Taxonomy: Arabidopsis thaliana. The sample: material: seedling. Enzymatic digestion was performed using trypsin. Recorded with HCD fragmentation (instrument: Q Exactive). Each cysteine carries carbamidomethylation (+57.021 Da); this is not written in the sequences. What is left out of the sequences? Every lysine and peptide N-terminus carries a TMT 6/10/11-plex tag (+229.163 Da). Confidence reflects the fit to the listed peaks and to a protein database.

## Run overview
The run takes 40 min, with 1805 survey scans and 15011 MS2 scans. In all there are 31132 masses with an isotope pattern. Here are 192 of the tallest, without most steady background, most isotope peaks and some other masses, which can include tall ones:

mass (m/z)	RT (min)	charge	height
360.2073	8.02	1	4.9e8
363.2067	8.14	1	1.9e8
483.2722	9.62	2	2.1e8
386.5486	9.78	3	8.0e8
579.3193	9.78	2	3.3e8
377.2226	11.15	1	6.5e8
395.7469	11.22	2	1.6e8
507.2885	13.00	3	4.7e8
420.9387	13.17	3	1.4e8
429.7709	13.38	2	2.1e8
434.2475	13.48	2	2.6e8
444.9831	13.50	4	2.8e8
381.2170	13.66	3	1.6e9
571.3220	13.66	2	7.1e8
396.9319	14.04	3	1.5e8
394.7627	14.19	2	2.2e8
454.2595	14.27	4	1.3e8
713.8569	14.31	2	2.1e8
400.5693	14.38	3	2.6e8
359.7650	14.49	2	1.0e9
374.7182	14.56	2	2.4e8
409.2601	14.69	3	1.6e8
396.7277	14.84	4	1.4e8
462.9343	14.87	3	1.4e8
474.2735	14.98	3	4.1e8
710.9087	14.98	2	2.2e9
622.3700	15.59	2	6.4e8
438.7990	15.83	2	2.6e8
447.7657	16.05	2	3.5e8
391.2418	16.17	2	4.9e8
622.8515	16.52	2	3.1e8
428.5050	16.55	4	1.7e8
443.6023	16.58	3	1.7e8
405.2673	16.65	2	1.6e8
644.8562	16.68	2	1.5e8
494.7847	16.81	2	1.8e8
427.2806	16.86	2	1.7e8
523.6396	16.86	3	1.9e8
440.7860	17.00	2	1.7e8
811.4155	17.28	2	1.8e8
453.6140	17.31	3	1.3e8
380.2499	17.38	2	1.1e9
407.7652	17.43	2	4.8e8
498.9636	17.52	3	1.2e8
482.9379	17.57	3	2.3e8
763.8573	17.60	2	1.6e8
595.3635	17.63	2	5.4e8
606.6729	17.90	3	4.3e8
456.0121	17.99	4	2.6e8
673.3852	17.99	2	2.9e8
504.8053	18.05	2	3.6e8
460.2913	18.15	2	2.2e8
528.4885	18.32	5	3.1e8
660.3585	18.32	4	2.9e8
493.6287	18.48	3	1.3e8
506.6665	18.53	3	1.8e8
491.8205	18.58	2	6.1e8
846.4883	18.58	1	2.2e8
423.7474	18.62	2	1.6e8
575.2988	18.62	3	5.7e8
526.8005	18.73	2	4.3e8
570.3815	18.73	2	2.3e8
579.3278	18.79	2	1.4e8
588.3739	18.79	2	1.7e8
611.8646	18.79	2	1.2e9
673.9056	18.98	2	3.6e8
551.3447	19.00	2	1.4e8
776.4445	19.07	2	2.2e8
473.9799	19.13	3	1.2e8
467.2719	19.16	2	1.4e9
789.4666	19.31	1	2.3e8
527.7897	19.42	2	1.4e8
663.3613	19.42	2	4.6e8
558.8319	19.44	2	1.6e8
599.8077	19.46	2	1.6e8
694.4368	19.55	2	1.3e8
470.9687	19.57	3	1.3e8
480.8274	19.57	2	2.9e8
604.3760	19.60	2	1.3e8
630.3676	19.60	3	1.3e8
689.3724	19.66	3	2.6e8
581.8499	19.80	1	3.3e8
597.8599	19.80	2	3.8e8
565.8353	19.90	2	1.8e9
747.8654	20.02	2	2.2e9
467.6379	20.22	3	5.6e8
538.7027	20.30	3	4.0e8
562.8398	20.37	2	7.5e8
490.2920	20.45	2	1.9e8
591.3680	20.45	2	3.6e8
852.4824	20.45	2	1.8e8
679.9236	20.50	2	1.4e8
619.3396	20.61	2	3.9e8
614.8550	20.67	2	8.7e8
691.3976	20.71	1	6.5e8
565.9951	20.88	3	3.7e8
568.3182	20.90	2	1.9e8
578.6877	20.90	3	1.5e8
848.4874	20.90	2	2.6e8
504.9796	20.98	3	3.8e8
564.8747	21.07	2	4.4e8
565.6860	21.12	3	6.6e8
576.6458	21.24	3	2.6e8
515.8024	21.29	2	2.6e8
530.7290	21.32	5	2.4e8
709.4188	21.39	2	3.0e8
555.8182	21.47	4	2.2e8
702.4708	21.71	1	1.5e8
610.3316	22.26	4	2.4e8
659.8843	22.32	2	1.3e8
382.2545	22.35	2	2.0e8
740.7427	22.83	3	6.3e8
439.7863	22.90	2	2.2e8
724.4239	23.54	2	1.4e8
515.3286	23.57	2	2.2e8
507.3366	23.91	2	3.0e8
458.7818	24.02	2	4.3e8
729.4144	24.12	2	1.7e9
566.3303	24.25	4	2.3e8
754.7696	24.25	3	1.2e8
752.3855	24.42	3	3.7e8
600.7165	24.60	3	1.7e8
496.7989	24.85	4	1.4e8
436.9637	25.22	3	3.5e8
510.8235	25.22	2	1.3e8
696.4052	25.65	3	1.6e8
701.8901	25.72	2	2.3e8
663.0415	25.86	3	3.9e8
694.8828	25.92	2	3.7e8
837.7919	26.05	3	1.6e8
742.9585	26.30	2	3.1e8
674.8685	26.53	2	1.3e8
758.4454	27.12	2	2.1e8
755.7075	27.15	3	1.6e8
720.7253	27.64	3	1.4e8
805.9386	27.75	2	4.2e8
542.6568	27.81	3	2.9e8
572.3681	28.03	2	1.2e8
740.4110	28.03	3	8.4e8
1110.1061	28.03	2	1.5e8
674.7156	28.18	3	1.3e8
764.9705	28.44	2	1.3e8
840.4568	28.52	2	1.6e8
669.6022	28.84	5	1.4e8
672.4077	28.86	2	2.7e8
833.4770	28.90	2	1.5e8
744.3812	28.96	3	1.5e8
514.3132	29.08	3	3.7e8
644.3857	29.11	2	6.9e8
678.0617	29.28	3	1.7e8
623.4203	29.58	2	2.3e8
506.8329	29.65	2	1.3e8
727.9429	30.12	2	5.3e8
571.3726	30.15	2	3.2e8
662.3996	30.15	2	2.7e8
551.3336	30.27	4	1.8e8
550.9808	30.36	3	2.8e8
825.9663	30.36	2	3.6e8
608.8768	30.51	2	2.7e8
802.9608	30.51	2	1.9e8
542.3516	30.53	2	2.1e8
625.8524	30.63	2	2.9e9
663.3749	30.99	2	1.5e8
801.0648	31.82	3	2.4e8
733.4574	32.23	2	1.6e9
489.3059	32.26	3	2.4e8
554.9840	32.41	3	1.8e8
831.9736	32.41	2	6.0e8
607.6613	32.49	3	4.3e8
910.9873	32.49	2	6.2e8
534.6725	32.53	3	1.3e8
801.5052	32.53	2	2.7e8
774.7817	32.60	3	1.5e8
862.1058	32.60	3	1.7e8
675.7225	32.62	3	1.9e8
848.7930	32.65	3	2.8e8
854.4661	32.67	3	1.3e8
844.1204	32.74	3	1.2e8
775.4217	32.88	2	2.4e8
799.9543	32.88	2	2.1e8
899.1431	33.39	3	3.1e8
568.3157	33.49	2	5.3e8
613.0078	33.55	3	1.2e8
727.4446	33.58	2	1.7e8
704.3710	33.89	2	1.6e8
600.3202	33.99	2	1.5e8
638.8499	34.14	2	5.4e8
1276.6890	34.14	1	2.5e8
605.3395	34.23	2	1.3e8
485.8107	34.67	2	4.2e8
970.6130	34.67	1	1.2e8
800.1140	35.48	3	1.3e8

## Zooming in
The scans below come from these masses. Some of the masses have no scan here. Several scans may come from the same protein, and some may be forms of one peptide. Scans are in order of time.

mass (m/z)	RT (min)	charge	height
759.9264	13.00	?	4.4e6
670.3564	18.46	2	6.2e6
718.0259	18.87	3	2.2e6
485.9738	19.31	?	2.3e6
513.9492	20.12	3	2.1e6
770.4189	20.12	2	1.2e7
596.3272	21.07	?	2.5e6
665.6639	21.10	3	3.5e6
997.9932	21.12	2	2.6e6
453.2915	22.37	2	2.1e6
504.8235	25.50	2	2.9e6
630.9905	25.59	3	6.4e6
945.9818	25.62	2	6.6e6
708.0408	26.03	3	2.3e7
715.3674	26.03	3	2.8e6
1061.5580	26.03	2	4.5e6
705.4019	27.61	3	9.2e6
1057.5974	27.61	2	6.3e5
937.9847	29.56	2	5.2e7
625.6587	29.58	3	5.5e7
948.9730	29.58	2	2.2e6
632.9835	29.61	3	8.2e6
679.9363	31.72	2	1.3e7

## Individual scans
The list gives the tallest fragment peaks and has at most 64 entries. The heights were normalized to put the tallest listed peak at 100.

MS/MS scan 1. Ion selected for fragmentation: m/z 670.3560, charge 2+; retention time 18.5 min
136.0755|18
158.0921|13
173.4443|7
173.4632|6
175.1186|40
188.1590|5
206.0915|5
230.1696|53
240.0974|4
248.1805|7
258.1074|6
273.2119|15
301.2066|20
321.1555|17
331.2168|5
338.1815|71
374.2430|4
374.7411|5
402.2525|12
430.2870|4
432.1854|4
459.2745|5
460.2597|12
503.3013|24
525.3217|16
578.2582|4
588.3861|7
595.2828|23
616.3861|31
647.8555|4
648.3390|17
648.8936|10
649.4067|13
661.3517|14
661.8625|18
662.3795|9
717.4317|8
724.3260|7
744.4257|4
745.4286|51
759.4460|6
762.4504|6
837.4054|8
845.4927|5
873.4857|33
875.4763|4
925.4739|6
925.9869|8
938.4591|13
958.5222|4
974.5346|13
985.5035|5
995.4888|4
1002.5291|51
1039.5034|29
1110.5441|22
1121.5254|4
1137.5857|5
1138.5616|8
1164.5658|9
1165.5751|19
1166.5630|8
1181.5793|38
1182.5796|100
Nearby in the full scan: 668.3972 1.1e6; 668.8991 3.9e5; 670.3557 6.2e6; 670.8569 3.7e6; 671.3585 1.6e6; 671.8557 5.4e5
Assignment: ATTLEQEYR (confidence 0.99)
Assignments:
ion	m/z
y2	338.1815
whole tag	230.1696
b7	1002.5291
b5	745.4286
y1	175.1186
b6	873.4857
b4	616.3861
y8	1039.5034
b3	503.3013
y4	595.2828
b1	301.2066
Imm-Y	136.0755
y2-NH3	321.1555
a1	273.2119
precursor-H2O(2+)	661.3517
y7	938.4591
y1-NH3	158.0921
a7	974.5346
b2	402.2525
y6	837.4054
a5	717.4317
y5	724.3260
internal EQ	258.1074
b7-NH3	985.5035
a6	845.4927
internal EQ-H2O	240.0974
y4-NH3	578.2582

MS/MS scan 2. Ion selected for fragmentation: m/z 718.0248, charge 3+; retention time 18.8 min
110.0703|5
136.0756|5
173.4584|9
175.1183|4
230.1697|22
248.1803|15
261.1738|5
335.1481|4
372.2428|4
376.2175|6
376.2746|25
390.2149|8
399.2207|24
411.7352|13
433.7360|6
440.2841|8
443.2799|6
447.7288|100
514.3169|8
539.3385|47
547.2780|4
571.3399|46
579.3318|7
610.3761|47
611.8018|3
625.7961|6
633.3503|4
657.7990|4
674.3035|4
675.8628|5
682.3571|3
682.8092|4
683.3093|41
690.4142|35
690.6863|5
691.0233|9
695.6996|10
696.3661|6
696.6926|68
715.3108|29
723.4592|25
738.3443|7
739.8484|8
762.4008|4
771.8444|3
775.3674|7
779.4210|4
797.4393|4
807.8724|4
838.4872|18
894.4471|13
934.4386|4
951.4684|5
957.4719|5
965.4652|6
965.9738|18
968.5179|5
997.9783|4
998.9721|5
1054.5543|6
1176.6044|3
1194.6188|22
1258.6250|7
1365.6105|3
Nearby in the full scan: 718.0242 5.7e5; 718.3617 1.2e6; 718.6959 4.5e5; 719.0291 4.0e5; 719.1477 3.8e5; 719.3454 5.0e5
Assignment: RYTEN(deam)GM(ox)SEDLAYK (confidence 0.99)
Assignments:
ion	m/z
b5(2+)	447.7288
precursor-CH4SO(3+)	696.6926
y2	539.3385
y3	610.3761
b10(2+)	715.3108
y4	723.4592
y1	376.2746
whole tag	230.1697
y9-CH4SO	1194.6188
y5	838.4872
b5	894.4471
b4(2+)	390.2149
y9	1258.6250
y7	1054.5543
b6	951.4684
Imm-Y	136.0756
b4	779.4210
b6-NH3	934.4386
b4-NH3	762.4008
b3-NH3	633.3503
b9(2+)	657.7990
b11(2+)	771.8444
b10-CH4SO	1365.6105

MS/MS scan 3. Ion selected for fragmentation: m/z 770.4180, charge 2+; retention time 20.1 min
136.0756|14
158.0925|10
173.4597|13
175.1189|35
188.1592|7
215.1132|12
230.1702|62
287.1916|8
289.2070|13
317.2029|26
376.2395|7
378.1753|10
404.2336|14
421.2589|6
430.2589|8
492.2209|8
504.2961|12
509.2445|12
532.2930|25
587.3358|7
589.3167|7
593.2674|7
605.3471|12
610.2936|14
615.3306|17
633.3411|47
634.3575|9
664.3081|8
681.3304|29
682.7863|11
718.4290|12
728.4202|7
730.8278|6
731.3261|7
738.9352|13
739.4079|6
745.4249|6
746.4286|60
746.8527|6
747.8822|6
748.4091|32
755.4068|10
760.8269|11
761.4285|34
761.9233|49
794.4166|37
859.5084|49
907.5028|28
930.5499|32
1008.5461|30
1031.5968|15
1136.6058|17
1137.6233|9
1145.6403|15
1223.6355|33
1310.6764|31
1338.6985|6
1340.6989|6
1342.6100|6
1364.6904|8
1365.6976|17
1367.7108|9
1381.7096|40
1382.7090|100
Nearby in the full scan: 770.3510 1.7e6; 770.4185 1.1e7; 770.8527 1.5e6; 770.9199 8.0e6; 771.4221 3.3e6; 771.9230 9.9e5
Assignment: SSQTILATGGYGR (confidence 0.99)
Assignments:
ion	m/z
whole tag	230.1702
b5	746.4286
b6	859.5084
b4	633.3411
y8	794.4166
y1	175.1189
y12	1223.6355
b7	930.5499
y10	1008.5461
y7	681.3304
y9	907.5028
b1	317.2029
b3	532.2930
y11	1136.6058
b4-H2O	615.3306
b10	1145.6403
b8	1031.5968
Imm-Y	136.0756
b2	404.2336
y6	610.2936
a1	289.2070
a5	718.4290
y2-NH3	215.1132
y5	509.2445
a4	605.3471
a3	504.2961
y1-NH3	158.0925
y3-NH3	378.1753
y5-NH3	492.2209
y7-NH3	664.3081
y6-NH3	593.2674
b5-H2O	728.4202
a2	376.2395

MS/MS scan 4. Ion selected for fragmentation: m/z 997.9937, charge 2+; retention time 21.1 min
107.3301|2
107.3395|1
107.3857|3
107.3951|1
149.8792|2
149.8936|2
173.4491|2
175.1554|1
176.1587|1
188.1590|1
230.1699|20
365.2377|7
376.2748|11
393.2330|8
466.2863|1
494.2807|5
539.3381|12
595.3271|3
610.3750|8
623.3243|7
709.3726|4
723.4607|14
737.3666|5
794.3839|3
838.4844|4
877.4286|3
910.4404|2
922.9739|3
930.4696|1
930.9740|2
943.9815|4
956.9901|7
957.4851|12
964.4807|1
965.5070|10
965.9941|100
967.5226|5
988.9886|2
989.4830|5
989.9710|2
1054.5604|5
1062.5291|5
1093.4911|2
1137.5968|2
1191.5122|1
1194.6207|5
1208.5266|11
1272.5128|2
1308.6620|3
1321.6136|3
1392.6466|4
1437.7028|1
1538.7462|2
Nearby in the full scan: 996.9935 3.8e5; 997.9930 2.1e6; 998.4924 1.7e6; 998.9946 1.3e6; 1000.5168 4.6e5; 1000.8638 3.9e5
Compared with scan 2, this peptide measures about 157.08 Da lighter. Shared peaks include scan 2's y1, y2, y3, y4, y5 and y7. Shifted by that mass: scan 2's b5 to 737.3666 (b4 here), b6 to 794.3839 (b5 here).
Assignment: YTENGM(ox)SEDLAYK (confidence 0.99)
Assignments:
ion	m/z
precursor-CH4SO(2+)	965.9941
whole tag	230.1699
y4	723.4607
y2	539.3381
y1	376.2748
b9-CH4SO	1208.5266
b1	393.2330
y3	610.3750
b3	623.3243
a1	365.2377
b4	737.3666
y6	967.5226
b2	494.2807
y7	1054.5604
precursor-NH3(2+)	989.4830
y9-CH4SO	1194.6207
a4	709.3726
y5	838.4844
b11-CH4SO	1392.6466
y10-CH4SO	1308.6620
b5	794.3839
b10-CH4SO	1321.6136
a3	595.3271
b6-CH4SO	877.4286
precursor-H2O(2+)	988.9886
b9	1272.5128
y12-CH4SO	1538.7462
y8-CH4SO	1137.5968
b8-CH4SO	1093.4911
y11-CH4SO	1437.7028
a2	466.2863

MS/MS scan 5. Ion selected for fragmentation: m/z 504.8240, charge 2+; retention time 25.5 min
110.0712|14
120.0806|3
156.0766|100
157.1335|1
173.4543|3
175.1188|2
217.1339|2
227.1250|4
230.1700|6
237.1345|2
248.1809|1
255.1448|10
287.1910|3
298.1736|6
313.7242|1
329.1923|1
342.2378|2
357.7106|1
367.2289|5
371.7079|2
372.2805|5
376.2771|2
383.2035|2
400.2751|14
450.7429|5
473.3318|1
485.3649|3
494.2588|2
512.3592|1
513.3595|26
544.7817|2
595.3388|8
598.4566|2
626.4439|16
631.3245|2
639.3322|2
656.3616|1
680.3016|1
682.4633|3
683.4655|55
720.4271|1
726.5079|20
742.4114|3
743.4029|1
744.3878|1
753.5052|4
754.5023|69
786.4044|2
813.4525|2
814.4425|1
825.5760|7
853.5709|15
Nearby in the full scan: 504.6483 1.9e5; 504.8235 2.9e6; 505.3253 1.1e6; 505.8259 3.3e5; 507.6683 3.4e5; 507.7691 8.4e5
Assignment: GILLGAVH (confidence 0.99)
Assignments:
ion	m/z
y1	156.0766
b6	754.5023
b5	683.4655
b3	513.3595
a6	726.5079
b4	626.4439
b7	853.5709
Imm-H	110.0712
b2	400.2751
y2	255.1448
a7	825.5760
whole tag	230.1700
a2	372.2805
b1	287.1910
a3	485.3649
y2-H2O	237.1345
y4	383.2035

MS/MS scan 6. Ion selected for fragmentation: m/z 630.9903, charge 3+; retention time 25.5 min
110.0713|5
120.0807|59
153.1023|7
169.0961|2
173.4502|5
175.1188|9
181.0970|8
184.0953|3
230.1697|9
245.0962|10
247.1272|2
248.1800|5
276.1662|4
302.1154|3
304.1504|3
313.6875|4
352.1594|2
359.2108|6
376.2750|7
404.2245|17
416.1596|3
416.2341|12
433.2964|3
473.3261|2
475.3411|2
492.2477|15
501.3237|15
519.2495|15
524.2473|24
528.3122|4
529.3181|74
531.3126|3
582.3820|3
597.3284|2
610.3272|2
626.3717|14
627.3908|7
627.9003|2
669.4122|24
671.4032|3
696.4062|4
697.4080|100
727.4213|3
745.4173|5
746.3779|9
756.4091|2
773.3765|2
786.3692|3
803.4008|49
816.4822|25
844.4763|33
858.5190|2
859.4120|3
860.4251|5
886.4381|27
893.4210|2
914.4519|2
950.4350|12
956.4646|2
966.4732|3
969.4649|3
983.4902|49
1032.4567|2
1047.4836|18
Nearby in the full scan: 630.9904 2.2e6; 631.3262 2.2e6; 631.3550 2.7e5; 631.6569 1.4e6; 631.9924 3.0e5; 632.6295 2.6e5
Assignment: EGLPAFPM(ox)GNIDQTR (confidence 0.99)
Assignments:
ion	m/z
b5	697.4080
b3	529.3181
Imm-F	120.0807
y9-CH4SO	983.4902
y7	803.4008
b6	844.4763
y8-CH4SO	886.4381
a6	816.4822
y9(2+)	524.2473
a5	669.4122
y9	1047.4836
y3	404.2245
a3	501.3237
y4	519.2495
y9-CH4SO(2+)	492.2477
b4	626.3717
y8	950.4350
b2	416.2341
internal PM(ox)	245.0962
y6	746.3779
y1	175.1188
whole tag	230.1697
b1	359.2108
y2	276.1662
internal PM(ox)GN	416.1596
internal PM(ox)G	302.1154
y7-NH3	786.3692
internal PA	169.0961

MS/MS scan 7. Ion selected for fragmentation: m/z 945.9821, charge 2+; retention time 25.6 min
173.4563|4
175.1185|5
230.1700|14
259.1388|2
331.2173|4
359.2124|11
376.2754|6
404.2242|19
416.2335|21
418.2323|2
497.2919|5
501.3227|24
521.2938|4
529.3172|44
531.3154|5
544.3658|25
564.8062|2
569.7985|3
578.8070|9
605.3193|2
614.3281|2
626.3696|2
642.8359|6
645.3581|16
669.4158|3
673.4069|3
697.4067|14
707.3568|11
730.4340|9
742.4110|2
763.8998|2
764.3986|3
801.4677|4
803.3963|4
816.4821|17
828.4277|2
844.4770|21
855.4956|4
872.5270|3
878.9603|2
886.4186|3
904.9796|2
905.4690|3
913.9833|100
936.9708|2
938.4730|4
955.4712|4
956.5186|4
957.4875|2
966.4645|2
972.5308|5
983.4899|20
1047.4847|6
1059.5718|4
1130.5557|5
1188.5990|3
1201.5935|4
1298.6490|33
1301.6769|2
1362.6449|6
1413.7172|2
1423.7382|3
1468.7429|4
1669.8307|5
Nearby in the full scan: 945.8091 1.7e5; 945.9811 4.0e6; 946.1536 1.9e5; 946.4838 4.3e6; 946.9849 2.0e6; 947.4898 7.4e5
Same neutral mass as scan 6, at another charge and at about the same time. The peaks in common include scan 6's b3, b4, b5, b6, y1, y3, y7 and y9.
Assignment: EGLPAFPM(ox)GNIDQTR (confidence 0.99)
Assignments:
ion	m/z
precursor-CH4SO(2+)	913.9833
b3	529.3172
y12-CH4SO	1298.6490
a3	501.3227
b2	416.2335
b6	844.4770
y9-CH4SO	983.4899
y3	404.2242
a6	816.4821
b5	697.4067
whole tag	230.1700
b1	359.2124
y12	1362.6449
y9	1047.4847
y10-CH4SO	1130.5557
y1	175.1185
a1	331.2173
y7	803.3963
y14-CH4SO	1468.7429
y11-CH4SO	1201.5935
b12-CH4SO	1423.7382
a5	669.4158
y5-H2O	614.3281
b4	626.3696
y2-NH3	259.1388
precursor-H2O(2+)	936.9708

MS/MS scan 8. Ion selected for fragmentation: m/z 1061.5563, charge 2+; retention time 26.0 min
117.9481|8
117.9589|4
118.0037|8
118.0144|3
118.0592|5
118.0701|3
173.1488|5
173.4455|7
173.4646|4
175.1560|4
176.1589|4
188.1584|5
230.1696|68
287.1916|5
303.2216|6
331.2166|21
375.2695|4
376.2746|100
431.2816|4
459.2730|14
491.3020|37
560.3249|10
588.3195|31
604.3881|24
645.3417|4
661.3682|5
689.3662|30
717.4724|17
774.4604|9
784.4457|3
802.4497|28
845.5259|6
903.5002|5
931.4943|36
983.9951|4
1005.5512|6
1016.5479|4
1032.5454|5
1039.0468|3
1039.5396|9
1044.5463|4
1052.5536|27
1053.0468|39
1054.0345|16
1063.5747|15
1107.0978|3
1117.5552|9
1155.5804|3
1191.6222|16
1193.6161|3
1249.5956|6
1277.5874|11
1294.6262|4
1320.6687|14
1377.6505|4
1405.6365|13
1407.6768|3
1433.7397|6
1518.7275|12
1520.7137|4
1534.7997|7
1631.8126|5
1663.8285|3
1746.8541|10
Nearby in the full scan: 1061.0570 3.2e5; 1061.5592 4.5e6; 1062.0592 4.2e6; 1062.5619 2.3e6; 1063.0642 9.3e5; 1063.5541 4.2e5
Assignment: TQETLEEGCQLIDK (confidence 0.99)
Assignments:
ion	m/z
y1	376.2746
whole tag	230.1696
precursor-NH3(2+)	1053.0468
y2	491.3020
b6	931.4943
b3	588.3195
b4	689.3662
b5	802.4497
precursor-H2O(2+)	1052.5536
y3	604.3881
b1	331.2166
y4	717.4724
y8	1191.6222
b2	459.2730
y9	1320.6687
b10	1405.6365
b11	1518.7275
b9	1277.5874
b13	1746.8541
a3	560.3249
a5	774.4604
b8	1117.5552
y11	1534.7997
a1	303.2216
y5	845.5259
y10	1433.7397
a9	1249.5956
y6	1005.5512
a6	903.5002
a4	661.3682
b12	1631.8126
a10	1377.6505
a2	431.2816
b5-H2O	784.4457
y12	1663.8285

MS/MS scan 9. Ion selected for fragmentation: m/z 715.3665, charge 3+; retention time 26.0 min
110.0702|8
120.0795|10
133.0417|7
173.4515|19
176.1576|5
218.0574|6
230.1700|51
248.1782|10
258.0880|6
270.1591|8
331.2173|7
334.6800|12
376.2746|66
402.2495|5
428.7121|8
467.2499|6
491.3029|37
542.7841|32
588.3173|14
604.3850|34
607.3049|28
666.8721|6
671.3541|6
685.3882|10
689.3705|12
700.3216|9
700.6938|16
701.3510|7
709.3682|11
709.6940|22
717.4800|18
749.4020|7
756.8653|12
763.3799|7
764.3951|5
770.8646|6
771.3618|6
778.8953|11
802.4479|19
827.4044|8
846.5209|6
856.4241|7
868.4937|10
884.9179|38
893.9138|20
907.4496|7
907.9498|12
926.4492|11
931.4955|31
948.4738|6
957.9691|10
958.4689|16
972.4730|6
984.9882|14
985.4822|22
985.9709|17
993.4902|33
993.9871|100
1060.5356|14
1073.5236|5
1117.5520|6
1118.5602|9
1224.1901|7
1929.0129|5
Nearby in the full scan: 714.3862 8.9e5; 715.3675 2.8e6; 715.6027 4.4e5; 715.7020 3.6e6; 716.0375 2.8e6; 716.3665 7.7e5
Assignment: unidentified

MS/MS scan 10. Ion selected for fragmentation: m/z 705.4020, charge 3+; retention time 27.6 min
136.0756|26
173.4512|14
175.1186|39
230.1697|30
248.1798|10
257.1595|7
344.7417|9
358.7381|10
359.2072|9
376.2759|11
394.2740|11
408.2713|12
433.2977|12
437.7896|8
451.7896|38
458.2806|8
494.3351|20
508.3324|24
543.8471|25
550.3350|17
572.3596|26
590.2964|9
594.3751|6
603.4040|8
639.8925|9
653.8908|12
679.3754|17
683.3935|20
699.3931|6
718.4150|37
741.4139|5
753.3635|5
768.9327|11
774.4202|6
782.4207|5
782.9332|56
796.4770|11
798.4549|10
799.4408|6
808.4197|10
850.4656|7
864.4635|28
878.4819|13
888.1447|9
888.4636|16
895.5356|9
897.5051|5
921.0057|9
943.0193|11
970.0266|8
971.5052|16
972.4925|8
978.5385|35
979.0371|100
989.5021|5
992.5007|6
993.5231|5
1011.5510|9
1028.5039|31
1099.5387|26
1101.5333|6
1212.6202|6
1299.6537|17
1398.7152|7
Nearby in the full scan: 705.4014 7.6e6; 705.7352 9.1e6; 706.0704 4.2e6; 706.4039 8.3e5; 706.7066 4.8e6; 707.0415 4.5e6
Assignment: EKVSLAGYEEYIVR (confidence 0.99)
Assignments:
ion	m/z
b10(2+)	782.9332
y1	175.1186
b4(2+)	451.7896
b9(2+)	718.4150
y8	1028.5039
whole tag	230.1697
b11(2+)	864.4635
b7(2+)	572.3596
y9	1099.5387
Imm-Y	136.0756
b6(2+)	543.8471
b5(2+)	508.3324
y11	1299.6537
y5	679.3754
y4	550.3350
y13(2+)	878.4819
b8(2+)	653.8908
b3(2+)	408.2713
y6	808.4197
b2(2+)	358.7381
b1	359.2072
b12(2+)	921.0057
y12	1398.7152
y2-NH3	257.1595
y10	1212.6202
precursor-H2O(3+)	699.3931
b10-NH3(2+)	774.4202

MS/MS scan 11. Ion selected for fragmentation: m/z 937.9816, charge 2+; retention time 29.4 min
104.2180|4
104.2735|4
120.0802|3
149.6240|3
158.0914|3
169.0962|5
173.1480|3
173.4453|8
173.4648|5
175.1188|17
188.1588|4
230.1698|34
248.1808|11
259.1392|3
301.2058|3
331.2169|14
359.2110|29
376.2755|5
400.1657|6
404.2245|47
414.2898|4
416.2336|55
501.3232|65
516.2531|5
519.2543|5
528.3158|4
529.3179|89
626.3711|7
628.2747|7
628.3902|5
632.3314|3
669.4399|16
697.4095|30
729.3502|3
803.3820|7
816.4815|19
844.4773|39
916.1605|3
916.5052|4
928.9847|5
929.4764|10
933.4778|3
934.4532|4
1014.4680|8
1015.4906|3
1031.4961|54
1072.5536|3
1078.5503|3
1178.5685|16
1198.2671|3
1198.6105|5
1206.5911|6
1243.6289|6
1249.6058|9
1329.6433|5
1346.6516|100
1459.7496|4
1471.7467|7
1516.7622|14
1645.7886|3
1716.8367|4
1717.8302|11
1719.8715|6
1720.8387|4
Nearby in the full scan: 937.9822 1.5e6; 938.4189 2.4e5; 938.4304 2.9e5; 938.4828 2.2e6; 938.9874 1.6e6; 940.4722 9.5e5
Compared with scan 6, this peptide measures about 16.00 Da lighter. Recurring here: that scan's b2, b3, b4, b5, b6, y1, y3 and y4. Moved by the same mass, divided by the ion's charge: that scan's y8 to 934.4532, y9 to 1031.4961, y9(2+) to 516.2531.
Assignment: EGLPAFPMGNIDQTR (confidence 0.99)
Assignments:
ion	m/z
y12	1346.6516
b3	529.3179
a3	501.3232
b2	416.2336
y9	1031.4961
y3	404.2245
b6	844.4773
whole tag	230.1698
b5	697.4095
b1	359.2110
a6	816.4815
y1	175.1188
y10	1178.5685
y14	1516.7622
a1	331.2169
precursor-NH3(2+)	929.4764
y11	1249.6058
y9-NH3	1014.4680
internal PMGNID	628.2747
b12	1471.7467
b4	626.3711
internal PMGN	400.1657
b10	1243.6289
y12-NH3	1329.6433
precursor-H2O(2+)	928.9847
y4	519.2543
internal PA	169.0962
y9(2+)	516.2531
y13	1459.7496
y8	934.4532
y2-NH3	259.1392
Imm-F	120.0802
y6-NH3	729.3502
y1-NH3	158.0914
b8	1072.5536
y5	632.3314

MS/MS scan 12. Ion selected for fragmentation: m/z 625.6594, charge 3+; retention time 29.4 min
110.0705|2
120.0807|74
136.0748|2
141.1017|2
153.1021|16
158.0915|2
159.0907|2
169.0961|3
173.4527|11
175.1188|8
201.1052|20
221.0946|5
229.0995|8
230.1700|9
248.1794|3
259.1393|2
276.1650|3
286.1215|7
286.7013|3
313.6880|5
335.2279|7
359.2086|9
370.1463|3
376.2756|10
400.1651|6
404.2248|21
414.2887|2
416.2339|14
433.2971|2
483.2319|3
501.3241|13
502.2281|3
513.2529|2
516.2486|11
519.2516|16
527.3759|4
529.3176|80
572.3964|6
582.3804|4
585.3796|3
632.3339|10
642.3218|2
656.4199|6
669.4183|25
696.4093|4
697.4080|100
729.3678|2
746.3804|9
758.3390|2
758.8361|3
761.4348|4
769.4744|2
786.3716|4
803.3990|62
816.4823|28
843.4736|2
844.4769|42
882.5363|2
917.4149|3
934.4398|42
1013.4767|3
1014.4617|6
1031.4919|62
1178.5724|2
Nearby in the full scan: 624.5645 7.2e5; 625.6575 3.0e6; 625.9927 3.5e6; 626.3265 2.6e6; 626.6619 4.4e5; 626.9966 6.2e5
The same neutral mass as scan 11, in a different charge state and at about the same time. Recurring here: that scan's b6, y1, y3, y4, y5, y8, y9 and y9(2+).
Assignment: EGLPAFPMGNIDQTR (confidence 0.99)
Assignments:
ion	m/z
b5	697.4080
b3	529.3176
Imm-F	120.0807
y7	803.3990
y9	1031.4919
b6	844.4769
y8	934.4398
a6	816.4823
y3	404.2248
internal PM-CO	201.1052
y4	519.2516
b2	416.2339
a3	501.3241
y9(2+)	516.2486
y5	632.3339
y6	746.3804
whole tag	230.1700
b1	359.2086
y1	175.1188
internal PM	229.0995
internal PMG	286.1215
y9-NH3	1014.4617
internal PMGN	400.1651
y7-NH3	786.3716
y8-NH3	917.4149
y9-H2O	1013.4767
internal PA	169.0961
y4-NH3	502.2281
y2	276.1650
internal PA-CO	141.1017
y2-NH3	259.1393
y1-NH3	158.0915

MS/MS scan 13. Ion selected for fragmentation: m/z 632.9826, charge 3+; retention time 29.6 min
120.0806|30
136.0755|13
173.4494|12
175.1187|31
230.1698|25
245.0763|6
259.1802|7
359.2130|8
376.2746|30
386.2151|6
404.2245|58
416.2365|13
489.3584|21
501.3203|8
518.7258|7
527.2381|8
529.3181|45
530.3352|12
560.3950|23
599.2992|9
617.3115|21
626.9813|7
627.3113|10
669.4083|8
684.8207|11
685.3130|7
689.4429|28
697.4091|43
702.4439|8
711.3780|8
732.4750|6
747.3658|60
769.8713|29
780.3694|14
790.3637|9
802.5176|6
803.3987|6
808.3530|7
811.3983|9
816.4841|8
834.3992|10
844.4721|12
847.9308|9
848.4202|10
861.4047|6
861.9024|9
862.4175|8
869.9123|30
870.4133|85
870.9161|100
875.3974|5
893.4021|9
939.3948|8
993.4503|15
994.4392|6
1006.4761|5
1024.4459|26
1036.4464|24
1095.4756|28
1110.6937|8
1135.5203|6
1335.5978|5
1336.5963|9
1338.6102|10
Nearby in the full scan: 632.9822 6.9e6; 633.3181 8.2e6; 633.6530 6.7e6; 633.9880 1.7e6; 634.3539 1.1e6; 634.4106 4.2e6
Compared with scan 12, the neutral mass is about 21.97 Da heavier. The peaks in common include that scan's b1, b2, b3, b5, b6, y1 and y3. Moved by the same mass, divided by the ion's charge: that scan's y9(2+) to 527.2381.
Assignment: EGLPAFPMGNIDQTR + a sodium ion in place of a proton (+21.982 Da) (site open) (confidence 0.90)
Assignments:
ion	m/z
y3	404.2245
b3	529.3181
b5	697.4091
y1	175.1187
Imm-F	120.0806
y14(2+)	769.8713
whole tag	230.1698
y9-NH3	1036.4464
b2	416.2365
b6	844.4721
y12(2+)	684.8207
precursor-NH3(3+)	627.3113
a6	816.4841
a5	669.4083
a3	501.3203
y8-NH3	939.3948
y9(2+)	527.2381
b1	359.2130
y9-NH3(2+)	518.7258
y7-NH3	808.3530
precursor-H2O(3+)	626.9813
y3-H2O	386.2151

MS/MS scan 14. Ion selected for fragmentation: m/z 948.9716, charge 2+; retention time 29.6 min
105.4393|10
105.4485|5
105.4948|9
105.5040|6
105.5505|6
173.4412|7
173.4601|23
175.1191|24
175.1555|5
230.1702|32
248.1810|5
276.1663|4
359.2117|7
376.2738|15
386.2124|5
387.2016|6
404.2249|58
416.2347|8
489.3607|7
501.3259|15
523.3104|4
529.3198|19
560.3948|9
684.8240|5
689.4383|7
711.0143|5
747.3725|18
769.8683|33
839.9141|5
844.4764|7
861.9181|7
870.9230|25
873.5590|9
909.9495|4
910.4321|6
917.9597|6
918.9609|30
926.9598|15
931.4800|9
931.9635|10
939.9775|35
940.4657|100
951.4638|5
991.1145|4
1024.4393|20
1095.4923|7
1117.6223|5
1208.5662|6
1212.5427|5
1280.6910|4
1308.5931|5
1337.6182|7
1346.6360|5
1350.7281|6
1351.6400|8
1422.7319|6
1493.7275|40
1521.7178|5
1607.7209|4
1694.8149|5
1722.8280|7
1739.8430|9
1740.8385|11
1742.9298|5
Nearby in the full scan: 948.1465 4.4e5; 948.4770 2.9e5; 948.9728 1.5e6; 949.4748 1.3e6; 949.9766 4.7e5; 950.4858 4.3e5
The same neutral mass as scan 13, at another charge and at about the same time. Recurring here: that scan's b1, b2, b3, b6, y1, y3, y12(2+) and y14(2+).
Assignment: EGLPAFPMGNIDQTR with a sodium ion in place of a proton (+21.982 Da) (unlocalised) (confidence 0.90)
Assignments:
ion	m/z
precursor-NH3(2+)	940.4657
y3	404.2249
b12	1493.7275
precursor-H2O(2+)	939.9775
y14(2+)	769.8683
whole tag	230.1702
y1	175.1191
b3	529.3198
a3	501.3259
b2	416.2347
b14	1722.8280
b1	359.2117
b6	844.4764
y3-NH3	387.2016
y14-NH3	1521.7178
y3-H2O	386.2124
y12(2+)	684.8240
y2	276.1663

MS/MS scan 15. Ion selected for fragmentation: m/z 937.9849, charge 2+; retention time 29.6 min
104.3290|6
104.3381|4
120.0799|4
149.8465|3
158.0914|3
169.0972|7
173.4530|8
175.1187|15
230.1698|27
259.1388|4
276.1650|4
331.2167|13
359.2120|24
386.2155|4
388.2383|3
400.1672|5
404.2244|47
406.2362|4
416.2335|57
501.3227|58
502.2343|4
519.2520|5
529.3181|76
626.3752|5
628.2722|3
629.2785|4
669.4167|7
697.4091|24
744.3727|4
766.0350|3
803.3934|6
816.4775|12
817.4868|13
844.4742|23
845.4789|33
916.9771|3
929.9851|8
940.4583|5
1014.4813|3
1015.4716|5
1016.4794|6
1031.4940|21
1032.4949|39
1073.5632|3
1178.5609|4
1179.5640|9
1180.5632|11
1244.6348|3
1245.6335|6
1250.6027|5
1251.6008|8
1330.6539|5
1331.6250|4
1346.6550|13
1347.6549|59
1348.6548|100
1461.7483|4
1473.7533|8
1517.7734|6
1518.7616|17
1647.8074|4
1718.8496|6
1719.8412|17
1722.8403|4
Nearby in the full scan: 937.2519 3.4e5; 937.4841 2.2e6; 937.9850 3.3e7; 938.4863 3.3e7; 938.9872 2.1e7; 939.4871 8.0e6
Same neutral mass as scan 12, at another charge and at about the same time. The peaks in common include that scan's b5, b6, y1, y2, y3, y4, y7 and y9.
Assignment: EGLPAFPMGNIDQTR (confidence 0.99)
Assignments:
ion	m/z
b3	529.3181
a3	501.3227
b2	416.2335
y3	404.2244
whole tag	230.1698
b1	359.2120
b5	697.4091
b6	844.4742
y9	1031.4940
y1	175.1187
y12	1346.6550
a1	331.2167
a6	816.4775
a5	669.4167
internal PA	169.0972
y7	803.3934
y4	519.2520
b4	626.3752
internal PMGN	400.1672
y10	1178.5609
y3-H2O	386.2155
y2-NH3	259.1388
Imm-F	120.0799
y2	276.1650
internal PMGNID	628.2722
a2	388.2383
y1-NH3	158.0914

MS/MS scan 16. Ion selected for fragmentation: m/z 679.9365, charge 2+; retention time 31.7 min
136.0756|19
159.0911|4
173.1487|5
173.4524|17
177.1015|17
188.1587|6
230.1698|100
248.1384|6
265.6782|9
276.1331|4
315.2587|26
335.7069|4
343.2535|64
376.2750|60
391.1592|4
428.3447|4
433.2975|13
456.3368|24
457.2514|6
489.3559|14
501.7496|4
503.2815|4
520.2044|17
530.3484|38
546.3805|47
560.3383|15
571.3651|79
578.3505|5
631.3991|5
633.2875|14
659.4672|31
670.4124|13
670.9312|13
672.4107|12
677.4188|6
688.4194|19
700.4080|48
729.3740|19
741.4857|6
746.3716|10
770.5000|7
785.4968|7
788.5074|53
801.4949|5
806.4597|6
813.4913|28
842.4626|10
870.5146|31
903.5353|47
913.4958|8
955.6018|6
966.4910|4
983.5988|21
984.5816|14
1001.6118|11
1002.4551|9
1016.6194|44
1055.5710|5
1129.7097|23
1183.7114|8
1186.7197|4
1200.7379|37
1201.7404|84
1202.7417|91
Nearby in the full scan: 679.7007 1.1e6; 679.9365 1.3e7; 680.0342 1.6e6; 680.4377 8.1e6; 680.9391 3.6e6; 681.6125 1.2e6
Assignment: LIDELGLK (confidence 0.99)
Assignments:
ion	m/z
whole tag	230.1698
b3	571.3651
b1	343.2535
y1	376.2750
y5	788.5074
b4	700.4080
y3	546.3805
y6	903.5353
y7	1016.6194
b6	870.5146
y4	659.4672
b5	813.4913
a1	315.2587
b2	456.3368
b7	983.5988
y2	489.3559
precursor-H2O(2+)	670.9312
a4	672.4107
a5	785.4968
y5-H2O	770.5000
a7	955.6018
a2	428.3447

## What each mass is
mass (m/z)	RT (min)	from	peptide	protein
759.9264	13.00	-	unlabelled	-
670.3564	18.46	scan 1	ATTLEQEYR	At3g58610
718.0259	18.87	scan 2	RYTEN(deam)GM(ox)SEDLAYK	At3g58610
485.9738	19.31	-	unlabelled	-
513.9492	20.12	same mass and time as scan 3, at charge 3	SSQTILATGGYGR	SDH1-1
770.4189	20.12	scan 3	SSQTILATGGYGR	SDH1-1
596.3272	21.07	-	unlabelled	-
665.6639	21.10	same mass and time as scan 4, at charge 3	YTENGM(ox)SEDLAYK	At3g58610
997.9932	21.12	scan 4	YTENGM(ox)SEDLAYK	At3g58610
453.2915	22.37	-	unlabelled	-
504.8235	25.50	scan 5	GILLGAVH	At3g58610
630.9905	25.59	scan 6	EGLPAFPM(ox)GNIDQTR	At3g58610
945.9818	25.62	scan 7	EGLPAFPM(ox)GNIDQTR	At3g58610
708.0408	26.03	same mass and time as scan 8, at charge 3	TQETLEEGCQLIDK	SDH1-1
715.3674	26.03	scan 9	unlabelled	-
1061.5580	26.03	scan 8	TQETLEEGCQLIDK	SDH1-1
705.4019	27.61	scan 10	EKVSLAGYEEYIVR	At3g58610
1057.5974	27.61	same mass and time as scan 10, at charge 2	EKVSLAGYEEYIVR	At3g58610
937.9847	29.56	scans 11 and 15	EGLPAFPMGNIDQTR	At3g58610
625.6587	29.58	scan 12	EGLPAFPMGNIDQTR	At3g58610
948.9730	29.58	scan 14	EGLPAFPMGNIDQTR and a sodium ion in place of a proton (+21.982 Da), position not fixed by the fragments	At3g58610
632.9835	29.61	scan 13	EGLPAFPMGNIDQTR, carrying a sodium ion in place of a proton (+21.982 Da) at an undetermined site	At3g58610
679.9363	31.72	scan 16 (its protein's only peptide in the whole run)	LIDELGLK	GLY3 (rests on one peptide)

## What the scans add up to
- Scans 1, 2, 4, 5, 6, 7, 10, 11, 12, 13, 14 and 15: 6 peptides of Ketol-acid reductoisomerase, chloroplastic (At3g58610, Q05758). These scans cover residues 90-103, 299-307, 315-322, 331-344 and 420-434 of its 591 residues.
- Scans 3 and 8: 2 peptides of Succinate dehydrogenase [ubiquinone] flavoprotein subunit 1, mitochondrial (SDH1-1, O82663). These scans cover residues 238-250 and 518-531 of its 634 residues.